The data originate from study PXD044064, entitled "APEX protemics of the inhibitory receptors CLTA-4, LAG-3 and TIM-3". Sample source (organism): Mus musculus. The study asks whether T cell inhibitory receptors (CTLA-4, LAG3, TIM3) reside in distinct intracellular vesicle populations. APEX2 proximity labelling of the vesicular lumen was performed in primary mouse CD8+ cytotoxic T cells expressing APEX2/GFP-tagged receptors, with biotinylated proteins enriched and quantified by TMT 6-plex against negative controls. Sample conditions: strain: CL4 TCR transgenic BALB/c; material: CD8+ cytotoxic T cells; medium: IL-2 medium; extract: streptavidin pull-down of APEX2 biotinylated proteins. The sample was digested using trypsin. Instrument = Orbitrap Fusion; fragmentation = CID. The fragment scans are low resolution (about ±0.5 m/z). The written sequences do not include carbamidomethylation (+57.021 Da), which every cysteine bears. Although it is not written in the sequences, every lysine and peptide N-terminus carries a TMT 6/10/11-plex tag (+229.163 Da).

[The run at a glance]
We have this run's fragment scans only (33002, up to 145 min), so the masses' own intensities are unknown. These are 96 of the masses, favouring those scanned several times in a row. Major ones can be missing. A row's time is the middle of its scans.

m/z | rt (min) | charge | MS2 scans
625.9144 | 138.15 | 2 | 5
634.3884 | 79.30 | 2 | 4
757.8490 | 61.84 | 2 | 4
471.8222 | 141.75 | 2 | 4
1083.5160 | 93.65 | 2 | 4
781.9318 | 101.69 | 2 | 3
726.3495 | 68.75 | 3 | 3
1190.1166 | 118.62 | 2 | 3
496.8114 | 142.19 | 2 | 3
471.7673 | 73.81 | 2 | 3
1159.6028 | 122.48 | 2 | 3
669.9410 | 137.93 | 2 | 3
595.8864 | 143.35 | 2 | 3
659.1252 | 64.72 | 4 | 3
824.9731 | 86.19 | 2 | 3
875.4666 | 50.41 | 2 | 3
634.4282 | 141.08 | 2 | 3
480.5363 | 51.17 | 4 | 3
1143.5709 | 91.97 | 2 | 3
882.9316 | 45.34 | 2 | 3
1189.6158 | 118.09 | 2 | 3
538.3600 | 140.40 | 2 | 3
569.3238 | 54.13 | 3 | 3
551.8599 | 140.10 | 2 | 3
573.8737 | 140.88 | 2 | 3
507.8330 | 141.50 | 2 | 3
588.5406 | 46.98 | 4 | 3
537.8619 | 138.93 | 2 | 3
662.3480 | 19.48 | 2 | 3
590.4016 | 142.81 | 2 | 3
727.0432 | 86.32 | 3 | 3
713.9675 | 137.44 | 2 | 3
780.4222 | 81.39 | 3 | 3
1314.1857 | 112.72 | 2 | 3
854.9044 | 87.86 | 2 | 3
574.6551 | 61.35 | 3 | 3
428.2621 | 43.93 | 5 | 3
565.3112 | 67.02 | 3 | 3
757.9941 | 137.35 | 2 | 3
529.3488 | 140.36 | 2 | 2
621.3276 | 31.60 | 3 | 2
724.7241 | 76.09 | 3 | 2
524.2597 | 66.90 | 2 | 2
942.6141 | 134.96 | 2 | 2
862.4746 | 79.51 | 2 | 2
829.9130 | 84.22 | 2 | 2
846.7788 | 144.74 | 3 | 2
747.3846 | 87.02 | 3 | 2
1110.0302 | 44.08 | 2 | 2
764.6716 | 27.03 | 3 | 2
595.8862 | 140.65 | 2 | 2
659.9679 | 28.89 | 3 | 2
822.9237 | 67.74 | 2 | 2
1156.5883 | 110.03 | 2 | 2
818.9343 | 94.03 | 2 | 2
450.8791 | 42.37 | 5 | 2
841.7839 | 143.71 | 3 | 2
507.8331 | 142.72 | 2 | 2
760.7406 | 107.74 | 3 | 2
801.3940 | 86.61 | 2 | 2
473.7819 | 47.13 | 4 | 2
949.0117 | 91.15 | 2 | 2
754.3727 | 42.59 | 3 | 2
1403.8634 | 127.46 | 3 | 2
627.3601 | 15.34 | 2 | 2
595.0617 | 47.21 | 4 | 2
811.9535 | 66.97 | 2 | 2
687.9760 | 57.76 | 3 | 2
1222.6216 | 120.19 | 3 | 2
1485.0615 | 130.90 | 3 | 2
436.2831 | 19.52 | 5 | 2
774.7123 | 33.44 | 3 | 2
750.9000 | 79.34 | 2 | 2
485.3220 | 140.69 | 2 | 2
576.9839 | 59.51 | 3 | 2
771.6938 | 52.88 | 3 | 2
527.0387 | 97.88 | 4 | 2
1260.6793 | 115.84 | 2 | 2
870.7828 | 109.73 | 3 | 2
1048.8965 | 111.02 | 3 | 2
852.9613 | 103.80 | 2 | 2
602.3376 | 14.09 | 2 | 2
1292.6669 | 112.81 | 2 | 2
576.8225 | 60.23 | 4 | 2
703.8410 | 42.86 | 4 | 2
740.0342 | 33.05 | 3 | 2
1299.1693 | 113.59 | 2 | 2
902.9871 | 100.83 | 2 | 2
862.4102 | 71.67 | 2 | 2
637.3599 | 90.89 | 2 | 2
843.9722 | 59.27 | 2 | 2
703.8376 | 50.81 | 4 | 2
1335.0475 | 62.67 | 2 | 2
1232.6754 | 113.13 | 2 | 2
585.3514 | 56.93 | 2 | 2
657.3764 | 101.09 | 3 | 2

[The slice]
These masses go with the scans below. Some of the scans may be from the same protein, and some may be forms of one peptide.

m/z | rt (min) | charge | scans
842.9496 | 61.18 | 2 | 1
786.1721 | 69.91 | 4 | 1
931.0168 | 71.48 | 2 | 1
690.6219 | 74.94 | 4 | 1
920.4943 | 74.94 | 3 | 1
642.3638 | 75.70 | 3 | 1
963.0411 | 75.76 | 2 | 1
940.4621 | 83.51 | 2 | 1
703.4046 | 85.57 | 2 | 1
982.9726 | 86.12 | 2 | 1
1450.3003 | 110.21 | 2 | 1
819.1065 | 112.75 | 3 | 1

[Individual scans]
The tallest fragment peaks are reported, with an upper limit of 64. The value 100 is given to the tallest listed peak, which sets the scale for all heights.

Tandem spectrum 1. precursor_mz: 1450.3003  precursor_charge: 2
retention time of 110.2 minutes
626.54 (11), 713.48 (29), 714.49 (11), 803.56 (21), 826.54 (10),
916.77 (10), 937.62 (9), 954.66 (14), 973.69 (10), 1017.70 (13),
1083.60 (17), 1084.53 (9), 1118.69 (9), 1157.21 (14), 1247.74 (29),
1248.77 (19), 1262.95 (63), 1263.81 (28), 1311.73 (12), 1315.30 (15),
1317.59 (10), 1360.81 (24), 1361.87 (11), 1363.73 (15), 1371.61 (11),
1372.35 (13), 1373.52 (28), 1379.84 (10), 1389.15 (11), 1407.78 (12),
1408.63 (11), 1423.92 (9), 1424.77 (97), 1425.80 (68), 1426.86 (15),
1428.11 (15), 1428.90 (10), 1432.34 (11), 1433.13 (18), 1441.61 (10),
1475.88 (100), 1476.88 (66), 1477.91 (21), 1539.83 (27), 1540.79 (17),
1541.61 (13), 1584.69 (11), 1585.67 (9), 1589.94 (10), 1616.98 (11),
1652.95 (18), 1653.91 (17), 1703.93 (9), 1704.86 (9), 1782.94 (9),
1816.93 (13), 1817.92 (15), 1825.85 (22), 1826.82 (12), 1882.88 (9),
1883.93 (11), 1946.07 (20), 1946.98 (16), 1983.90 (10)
Annotated peaks:
1475.88,b9
1424.77,y10
1425.80,y10 isotope
1476.88,b9 isotope
1262.95,b18^2
1247.74,b7
713.48,y4
1539.83,y11
1360.81,b8
803.56,b3
1946.07,b13
1248.77,b7 isotope
1652.95,y12
1083.60,y7
1540.79,y11 isotope
1653.91,y12 isotope
1946.98,b13 isotope
1817.92,b12 isotope
954.66,y6
1816.93,b12
1017.70,b5
1407.78,y10-NH3
714.49,y4 isotope
1408.63,y10-NH3 isotope
1361.87,b8 isotope
626.54,y3
1883.93,y14 isotope
826.54,y5
1983.90,y15
973.69,b13^2
1441.61,parent-H2O^2
1589.94,b10
1704.86,b11 isotope
1703.93,b11
937.62,y6-NH3
1118.69,b6
1882.88,y14
1084.53,y7 isotope
Best hit: SKELTTEIDNNIEQISSYK
Assignment confidence: 99%
Runners-up: none
Protein: Keratin, type I cytoskeletal 10 (KRT10, P13645, Homo sapiens) (or a close relative), a common contaminant

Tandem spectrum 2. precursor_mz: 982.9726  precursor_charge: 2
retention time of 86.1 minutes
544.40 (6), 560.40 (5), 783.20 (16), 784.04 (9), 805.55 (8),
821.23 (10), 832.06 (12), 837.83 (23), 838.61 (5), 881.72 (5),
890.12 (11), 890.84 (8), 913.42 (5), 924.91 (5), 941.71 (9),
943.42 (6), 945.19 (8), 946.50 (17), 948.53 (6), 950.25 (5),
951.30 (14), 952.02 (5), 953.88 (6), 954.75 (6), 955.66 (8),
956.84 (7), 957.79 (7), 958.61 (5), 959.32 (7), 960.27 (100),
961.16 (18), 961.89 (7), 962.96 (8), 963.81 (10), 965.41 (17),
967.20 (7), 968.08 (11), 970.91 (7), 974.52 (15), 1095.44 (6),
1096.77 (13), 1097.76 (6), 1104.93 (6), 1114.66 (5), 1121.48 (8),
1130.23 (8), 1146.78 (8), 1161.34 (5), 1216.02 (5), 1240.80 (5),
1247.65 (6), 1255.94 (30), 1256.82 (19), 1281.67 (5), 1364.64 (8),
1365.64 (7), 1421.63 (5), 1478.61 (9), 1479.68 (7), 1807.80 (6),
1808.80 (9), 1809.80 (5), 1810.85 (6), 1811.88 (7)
Annotated peaks:
1478.61,y16
1121.48,b11
805.55,b7
1364.64,y14
1479.68,y16 isotope
1365.64,y14 isotope
544.40,b4
1421.63,y15
Best hit: GSLGGGFSS(+27.99)GGFSGGSFSR
Assignment confidence: 15%
Runners-up: GSLGGGFS(+27.99)SGGFSGGSFSR (15%)
These differ only in where the modification sits.
Protein: Keratin, type I cytoskeletal 10 (KRT10, P13645, Homo sapiens) (or a close relative), a common contaminant, if the peptide is right

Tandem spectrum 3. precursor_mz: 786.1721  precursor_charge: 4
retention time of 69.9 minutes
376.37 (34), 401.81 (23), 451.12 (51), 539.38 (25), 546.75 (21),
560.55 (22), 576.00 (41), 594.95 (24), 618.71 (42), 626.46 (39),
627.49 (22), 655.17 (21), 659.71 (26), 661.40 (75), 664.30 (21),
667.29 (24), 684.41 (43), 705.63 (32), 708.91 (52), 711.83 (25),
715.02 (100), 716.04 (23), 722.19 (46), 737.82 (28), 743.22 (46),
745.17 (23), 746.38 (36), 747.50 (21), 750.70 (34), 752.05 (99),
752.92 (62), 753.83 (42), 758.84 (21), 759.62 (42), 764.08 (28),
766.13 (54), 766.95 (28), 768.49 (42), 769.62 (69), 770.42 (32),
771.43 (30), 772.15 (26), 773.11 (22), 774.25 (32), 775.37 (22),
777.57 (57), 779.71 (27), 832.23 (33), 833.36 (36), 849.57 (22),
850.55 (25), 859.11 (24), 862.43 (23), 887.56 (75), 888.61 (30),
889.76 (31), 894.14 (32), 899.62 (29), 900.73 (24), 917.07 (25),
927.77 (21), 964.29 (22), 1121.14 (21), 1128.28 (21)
Annotated peaks:
887.56,y5
661.40,b15^3
451.12,b4^2
618.71,b14^3
626.46,y3
376.37,y1
888.61,y5 isotope
539.38,y2
594.95,b13^3
849.57,y13^2
1121.14,y18^2
Best hit: KITVPGNFQGHSGAQCITCSYK at M+1
Assignment confidence: 90%
Runners-up: none
Protein: FACT complex subunit SSRP1 (Ssrp1, Q08943)

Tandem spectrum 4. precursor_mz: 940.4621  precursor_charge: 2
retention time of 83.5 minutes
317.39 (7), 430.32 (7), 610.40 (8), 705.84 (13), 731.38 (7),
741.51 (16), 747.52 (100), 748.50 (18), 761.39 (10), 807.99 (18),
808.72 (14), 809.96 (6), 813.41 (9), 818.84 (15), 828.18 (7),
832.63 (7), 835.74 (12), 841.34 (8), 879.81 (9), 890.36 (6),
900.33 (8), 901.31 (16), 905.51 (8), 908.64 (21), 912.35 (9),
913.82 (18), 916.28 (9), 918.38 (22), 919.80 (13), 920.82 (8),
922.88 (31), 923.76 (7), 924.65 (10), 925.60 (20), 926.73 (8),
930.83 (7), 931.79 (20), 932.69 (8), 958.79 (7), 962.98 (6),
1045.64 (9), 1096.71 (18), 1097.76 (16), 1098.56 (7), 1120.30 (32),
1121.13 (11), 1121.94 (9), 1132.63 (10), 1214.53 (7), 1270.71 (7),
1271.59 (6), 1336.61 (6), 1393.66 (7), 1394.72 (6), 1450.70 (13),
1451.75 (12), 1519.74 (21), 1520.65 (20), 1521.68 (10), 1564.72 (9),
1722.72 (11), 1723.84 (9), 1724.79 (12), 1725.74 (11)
Annotated peaks:
922.88,b8
931.79,parent-H2O^2
901.31,y9
1450.70,y16
1451.75,y16 isotope
835.74,b7
1132.63,y12
1045.64,y11
610.40,y6
905.51,b8-NH3
923.76,b8 isotope
1393.66,y15
317.39,b1
731.38,b6-NH3
1270.71,b12
430.32,b2
1271.59,b12 isotope
1394.72,y15 isotope
1336.61,y14
Best hit: SLGGGFSSGGFSGGSFSR
Assignment confidence: 99%
Runners-up: none
Protein: Keratin, type I cytoskeletal 10 (KRT10, P13645, Homo sapiens) (or a close relative), a common contaminant

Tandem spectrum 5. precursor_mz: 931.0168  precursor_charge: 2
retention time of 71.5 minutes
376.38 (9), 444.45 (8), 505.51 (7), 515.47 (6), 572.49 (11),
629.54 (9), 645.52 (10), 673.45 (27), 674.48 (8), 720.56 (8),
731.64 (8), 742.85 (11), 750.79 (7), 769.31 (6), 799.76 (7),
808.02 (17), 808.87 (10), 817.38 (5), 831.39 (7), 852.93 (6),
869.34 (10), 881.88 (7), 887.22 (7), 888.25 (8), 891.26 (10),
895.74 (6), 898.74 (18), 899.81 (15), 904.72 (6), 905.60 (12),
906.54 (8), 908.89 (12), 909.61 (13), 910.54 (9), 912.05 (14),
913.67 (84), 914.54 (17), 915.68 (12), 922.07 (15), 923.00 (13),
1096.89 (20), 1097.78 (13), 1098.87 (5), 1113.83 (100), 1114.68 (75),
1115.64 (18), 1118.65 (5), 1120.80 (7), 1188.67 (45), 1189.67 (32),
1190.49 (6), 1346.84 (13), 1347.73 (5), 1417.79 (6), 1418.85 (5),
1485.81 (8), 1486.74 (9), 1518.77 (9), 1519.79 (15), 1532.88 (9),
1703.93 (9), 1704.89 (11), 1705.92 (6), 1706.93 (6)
Annotated peaks:
1188.67,y8
1189.67,y8 isotope
673.45,b5
922.07,parent-H2O^2
1346.84,y10
905.60,y6
572.49,b4
645.52,a5 or y9^2
376.38,y1
1518.77,y12
1486.74,b12 isotope
674.48,b5 isotope
720.56,y4
444.45,b2
1485.81,b12
906.54,y6 isotope
505.51,y2
515.47,b3
1417.79,y11
1347.73,y10 isotope
1418.85,y11 isotope
Best hit: LTAGTPWGQSQEK
Assignment confidence: 99%
Runners-up: none
Protein: FYN-binding protein 1 (Fyb1, O35601)

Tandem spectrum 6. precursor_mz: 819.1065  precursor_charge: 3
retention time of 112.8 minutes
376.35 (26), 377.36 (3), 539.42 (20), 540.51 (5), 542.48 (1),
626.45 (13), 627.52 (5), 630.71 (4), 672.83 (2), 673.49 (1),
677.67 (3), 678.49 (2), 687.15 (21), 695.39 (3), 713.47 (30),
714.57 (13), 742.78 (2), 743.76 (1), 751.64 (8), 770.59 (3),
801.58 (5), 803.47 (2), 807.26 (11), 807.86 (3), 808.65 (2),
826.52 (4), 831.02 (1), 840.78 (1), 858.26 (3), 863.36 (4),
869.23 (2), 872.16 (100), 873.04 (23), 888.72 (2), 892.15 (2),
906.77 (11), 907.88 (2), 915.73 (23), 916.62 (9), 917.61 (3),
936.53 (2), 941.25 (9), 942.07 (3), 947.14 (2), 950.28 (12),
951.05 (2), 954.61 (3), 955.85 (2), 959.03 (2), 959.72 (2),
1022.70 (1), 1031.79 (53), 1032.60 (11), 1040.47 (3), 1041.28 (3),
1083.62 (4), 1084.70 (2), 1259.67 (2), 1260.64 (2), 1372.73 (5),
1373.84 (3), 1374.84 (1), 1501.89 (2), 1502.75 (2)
Against scan 1, the neutral mass is about 444.29 Da lighter. Shared peaks include scan 1's y3, y4, y5, y6 and y7. Moved by the same mass, divided by the ion's charge: scan 1's b7 to 803.47 (b5 here), b11 to 1259.67 (b9 here), b12 to 1372.73 (b10 here), b13 to 1501.89 (b11 here), b13^2 to 751.64 (b11^2 here).
Annotated peaks:
872.16,b13^2
1031.79,b16-H2O^2 or b7
713.47,y4
376.35,y1
915.73,b14^2
687.15,b10^2
539.42,y2
626.45,y3
714.57,y4 isotope
950.28,b15-H2O^2
906.77,b14-H2O^2
751.64,b11^2
540.51,y2 isotope
1372.73,b10
627.52,y3 isotope
1083.62,y7
826.52,y5
377.36,y1 isotope
954.61,y6
770.59,y11^2
695.39,y4-H2O
1373.84,b10 isotope
959.03,b15^2
803.47,b5
1501.89,b11
1259.67,b9
1502.75,b11 isotope
1084.70,y7 isotope
Best hit: ELTTEIDNNIEQISSYK
Assignment confidence: 99%
Runners-up: none
Protein: Keratin, type I cytoskeletal 10 (KRT10, P13645, Homo sapiens) (or a close relative), a common contaminant

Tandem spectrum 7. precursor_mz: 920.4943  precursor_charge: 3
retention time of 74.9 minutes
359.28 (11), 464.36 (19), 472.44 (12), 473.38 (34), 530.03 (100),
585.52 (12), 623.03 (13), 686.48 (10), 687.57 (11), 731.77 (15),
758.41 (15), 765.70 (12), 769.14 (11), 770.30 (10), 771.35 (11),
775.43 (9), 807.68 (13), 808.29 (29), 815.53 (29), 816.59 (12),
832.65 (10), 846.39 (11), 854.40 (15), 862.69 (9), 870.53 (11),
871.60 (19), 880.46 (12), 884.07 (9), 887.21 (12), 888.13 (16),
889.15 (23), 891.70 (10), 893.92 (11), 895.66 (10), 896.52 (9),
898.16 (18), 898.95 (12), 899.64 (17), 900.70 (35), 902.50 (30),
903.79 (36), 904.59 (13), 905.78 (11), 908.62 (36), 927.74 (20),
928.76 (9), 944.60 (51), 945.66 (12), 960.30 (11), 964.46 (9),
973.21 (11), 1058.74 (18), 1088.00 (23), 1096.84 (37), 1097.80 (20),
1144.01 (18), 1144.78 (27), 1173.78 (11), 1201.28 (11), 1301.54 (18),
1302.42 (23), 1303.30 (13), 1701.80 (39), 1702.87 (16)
Annotated peaks:
530.03,y5^2
944.60,b6
1701.80,b13
908.62,y12^2
473.38,y2
815.53,b5
1144.78,y16^2
1088.00,y15^2
927.74,y4
464.36,y4^2
1058.74,y5
899.64,y12-H2O^2
1702.87,b13 isotope
758.41,b11^2
807.68,y10-H2O^2
623.03,y7^2
945.66,b6 isotope
472.44,b2
585.52,b3
973.21,y13^2
1173.78,y6
1201.28,y17^2
359.28,b1
687.57,y8^2
686.48,b4
928.76,y4 isotope
Best hit: EIITEEPSEEEADMPKPK
Assignment confidence: 99%
Runners-up: none
Protein: Nucleolar RNA helicase 2 (Ddx21, Q9JIK5)

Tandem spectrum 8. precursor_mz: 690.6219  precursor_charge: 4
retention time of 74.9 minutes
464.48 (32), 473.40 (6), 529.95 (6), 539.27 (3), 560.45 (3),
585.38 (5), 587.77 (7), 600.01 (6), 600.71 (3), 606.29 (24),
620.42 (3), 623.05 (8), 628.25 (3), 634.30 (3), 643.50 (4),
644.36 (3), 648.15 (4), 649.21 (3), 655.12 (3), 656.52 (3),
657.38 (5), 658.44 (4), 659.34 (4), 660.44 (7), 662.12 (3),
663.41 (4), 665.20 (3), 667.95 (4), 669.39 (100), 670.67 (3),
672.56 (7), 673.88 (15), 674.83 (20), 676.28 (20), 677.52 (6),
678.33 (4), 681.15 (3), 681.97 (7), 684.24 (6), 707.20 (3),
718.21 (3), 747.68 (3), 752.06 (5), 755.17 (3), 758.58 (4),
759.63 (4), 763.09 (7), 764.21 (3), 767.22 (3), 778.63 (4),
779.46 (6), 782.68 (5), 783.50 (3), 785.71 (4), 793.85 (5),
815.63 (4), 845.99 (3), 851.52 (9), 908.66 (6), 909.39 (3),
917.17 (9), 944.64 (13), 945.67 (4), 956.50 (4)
The same neutral mass as scan 7, in a different charge state and at about the same time. The peaks in common include that scan's b3, b6, y2, y4^2 and y7^2.
Annotated peaks:
464.48,y4^2
606.29,y12^3
944.64,b6
917.17,b14^2
623.05,y7^2
473.40,y2
585.38,b3
945.67,b6 isotope
Best hit: EIITEEPSEEEADMPKPK
Assignment confidence: 99%
Runners-up: none
Protein: Nucleolar RNA helicase 2 (Ddx21, Q9JIK5)

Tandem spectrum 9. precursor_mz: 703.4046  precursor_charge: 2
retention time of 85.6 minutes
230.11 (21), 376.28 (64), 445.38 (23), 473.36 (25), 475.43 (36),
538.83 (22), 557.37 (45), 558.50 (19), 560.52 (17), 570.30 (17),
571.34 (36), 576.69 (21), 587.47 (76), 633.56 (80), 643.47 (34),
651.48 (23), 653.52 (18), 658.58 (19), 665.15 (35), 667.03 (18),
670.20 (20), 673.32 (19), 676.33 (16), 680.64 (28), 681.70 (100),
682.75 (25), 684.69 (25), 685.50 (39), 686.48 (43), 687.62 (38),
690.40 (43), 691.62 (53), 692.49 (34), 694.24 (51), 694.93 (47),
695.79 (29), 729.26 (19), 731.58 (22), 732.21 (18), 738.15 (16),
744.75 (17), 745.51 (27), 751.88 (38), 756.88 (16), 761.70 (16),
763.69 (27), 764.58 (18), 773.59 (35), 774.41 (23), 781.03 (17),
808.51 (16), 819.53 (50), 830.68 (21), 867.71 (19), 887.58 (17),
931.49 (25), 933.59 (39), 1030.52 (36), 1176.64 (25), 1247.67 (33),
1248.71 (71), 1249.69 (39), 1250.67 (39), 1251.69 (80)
Annotated peaks:
633.56,y4
587.47,b3
376.28,y1
694.24,parent-H2O^2
819.53,y5
933.59,y6
1030.52,b7
475.43,y2
773.59,b4
745.51,a4
473.36,b2
931.49,b6
445.38,a2
830.68,b5
576.69,y3
570.30,b3-NH3
560.52,y7^2
Best hit: GWNWGTVK
Assignment confidence: 99%
Runners-up: none
Protein: FACT complex subunit SSRP1 (Ssrp1, Q08943)

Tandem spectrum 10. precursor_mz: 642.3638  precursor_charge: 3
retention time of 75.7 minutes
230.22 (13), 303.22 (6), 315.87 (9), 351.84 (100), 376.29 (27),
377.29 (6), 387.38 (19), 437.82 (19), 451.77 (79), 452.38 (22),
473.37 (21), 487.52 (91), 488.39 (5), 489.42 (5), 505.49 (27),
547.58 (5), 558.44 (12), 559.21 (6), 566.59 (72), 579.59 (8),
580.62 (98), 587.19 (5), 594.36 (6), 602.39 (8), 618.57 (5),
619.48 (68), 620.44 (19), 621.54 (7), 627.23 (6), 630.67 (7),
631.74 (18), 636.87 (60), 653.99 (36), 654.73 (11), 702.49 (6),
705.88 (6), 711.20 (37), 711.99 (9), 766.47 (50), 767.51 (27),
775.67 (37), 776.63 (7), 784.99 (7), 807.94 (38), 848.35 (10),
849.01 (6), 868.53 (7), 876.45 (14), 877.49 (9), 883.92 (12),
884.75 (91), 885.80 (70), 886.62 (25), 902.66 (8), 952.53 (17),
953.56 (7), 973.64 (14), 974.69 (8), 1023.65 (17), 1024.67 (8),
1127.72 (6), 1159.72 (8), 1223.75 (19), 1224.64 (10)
Annotated peaks:
351.84,b2^2
580.62,b6^2
487.52,b5^2
451.77,b4^2
619.48,y3
766.47,y4
775.67,b9^2
711.20,b8^2
653.99,b7^2
767.51,y4 isotope
376.29,y1
505.49,y2
1223.75,y8
620.44,y3 isotope
387.38,b3^2
1023.65,y6
952.53,y5
973.64,b5
1224.64,y8 isotope
902.66,b4
1159.72,b6
602.39,y3-NH3
1024.67,y6 isotope
974.69,b5 isotope
953.56,y5 isotope
702.49,b2
377.29,y1 isotope
Best hit: KDAEAWFNEK
Assignment confidence: 99%
Runners-up: none
Protein: Keratin, type I cytoskeletal 10 (KRT10, P13645, Homo sapiens) (or a close relative), a common contaminant

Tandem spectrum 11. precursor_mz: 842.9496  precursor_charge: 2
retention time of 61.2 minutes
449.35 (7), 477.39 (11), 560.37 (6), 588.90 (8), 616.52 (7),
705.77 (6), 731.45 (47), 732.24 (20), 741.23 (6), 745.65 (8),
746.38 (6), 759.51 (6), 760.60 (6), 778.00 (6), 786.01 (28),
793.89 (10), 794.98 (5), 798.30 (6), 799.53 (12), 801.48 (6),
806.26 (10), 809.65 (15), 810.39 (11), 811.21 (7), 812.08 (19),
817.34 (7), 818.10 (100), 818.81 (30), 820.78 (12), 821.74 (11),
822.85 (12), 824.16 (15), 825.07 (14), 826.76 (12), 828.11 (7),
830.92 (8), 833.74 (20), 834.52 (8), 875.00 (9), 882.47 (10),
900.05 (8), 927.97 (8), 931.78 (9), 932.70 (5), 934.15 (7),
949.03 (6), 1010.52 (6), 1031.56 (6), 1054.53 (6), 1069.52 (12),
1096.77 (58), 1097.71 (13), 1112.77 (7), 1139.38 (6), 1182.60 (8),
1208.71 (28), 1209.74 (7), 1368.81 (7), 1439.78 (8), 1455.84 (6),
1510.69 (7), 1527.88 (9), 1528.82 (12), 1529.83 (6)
Annotated peaks:
1208.71,y11
833.74,parent-H2O^2
799.53,a6
1069.52,b8
477.39,b2
745.65,y6
1182.60,b9
1439.78,b11
616.52,y5
1368.81,y12
1510.69,b12
1209.74,y11 isotope
449.35,a2
1054.53,y9
Best hit: SCPGPVLEIQEAR
Assignment confidence: 90%
Runners-up: none
Protein: Lymphocyte activation gene 3 protein (Lag3, Q61790)

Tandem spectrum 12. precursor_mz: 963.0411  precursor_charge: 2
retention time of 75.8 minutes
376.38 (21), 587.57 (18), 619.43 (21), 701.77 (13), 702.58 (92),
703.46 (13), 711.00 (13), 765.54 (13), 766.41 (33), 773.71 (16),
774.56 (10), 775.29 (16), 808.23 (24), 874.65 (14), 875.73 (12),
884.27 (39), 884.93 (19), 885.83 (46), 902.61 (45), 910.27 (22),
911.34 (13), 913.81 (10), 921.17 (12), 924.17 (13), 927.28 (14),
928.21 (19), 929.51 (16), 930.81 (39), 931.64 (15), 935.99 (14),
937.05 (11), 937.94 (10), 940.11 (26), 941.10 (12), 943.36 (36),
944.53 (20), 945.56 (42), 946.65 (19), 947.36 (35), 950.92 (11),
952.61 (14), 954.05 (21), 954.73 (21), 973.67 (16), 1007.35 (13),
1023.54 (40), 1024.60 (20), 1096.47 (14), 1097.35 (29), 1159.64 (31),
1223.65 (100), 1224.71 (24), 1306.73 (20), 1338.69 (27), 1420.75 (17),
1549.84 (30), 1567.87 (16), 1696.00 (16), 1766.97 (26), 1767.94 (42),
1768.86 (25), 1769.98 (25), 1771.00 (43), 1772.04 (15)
The same neutral mass as scan 10, at another charge and at about the same time. The peaks in common include scan 10's b6, b8^2, y1, y3, y4, y5, y6 and y8.
Annotated peaks:
1223.65,y8
702.58,b2
902.61,b4
1023.54,y6
766.41,y4
1159.64,b6
1549.84,b9
1338.69,y9
1224.71,y8 isotope
954.05,parent-H2O^2
376.38,y1
619.43,y3
1024.60,y6 isotope
1306.73,b7
587.57,b1
1420.75,b8
973.67,b5
874.65,a4
952.61,y5
711.00,b8^2
703.46,b2 isotope
Best hit: KDAEAWFNEK
Assignment confidence: 99%
Runners-up: none
Protein: Keratin, type I cytoskeletal 10 (KRT10, P13645, Homo sapiens) (or a close relative), a common contaminant

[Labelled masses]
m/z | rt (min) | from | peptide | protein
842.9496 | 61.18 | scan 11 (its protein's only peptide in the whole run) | SCPGPVLEIQEAR | Lag3 (rests on one peptide)
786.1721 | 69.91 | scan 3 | KITVPGNFQGHSGAQCITCSYK at M+1 | Ssrp1
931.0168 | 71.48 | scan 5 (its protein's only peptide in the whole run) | LTAGTPWGQSQEK | Fyb1 (rests on one peptide)
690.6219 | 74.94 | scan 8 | EIITEEPSEEEADMPKPK | Ddx21
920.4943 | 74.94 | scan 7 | EIITEEPSEEEADMPKPK | Ddx21
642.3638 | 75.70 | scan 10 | KDAEAWFNEK | KRT10 of Homo sapiens (or a close relative), a contaminant
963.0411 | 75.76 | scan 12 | KDAEAWFNEK | KRT10 of Homo sapiens (or a close relative), a contaminant
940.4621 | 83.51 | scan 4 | SLGGGFSSGGFSGGSFSR | KRT10 of Homo sapiens (or a close relative), a contaminant
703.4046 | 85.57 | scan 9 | GWNWGTVK | Ssrp1
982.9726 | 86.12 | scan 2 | GSLGGGFSS(+27.99)GGFSGGSFSR (only a guess) | KRT10 of Homo sapiens (or a close relative), a contaminant, if the peptide is right
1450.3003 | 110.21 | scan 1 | SKELTTEIDNNIEQISSYK | KRT10 of Homo sapiens (or a close relative), a contaminant
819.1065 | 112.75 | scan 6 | ELTTEIDNNIEQISSYK | KRT10 of Homo sapiens (or a close relative), a contaminant

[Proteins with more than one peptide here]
- Scans 1, 4, 6, 10 and 12: 4 peptides of Keratin, type I cytoskeletal 10 (KRT10, P13645, Homo sapiens), a common contaminant. These scans cover residues 42-59 and 334-362 of its 584 residues. Scan 2 may belong here too.
- Scans 3 and 9: 2 peptides of FACT complex subunit SSRP1 (Ssrp1, Q08943). These scans cover residues 106-113 and 325-346 of its 708 residues.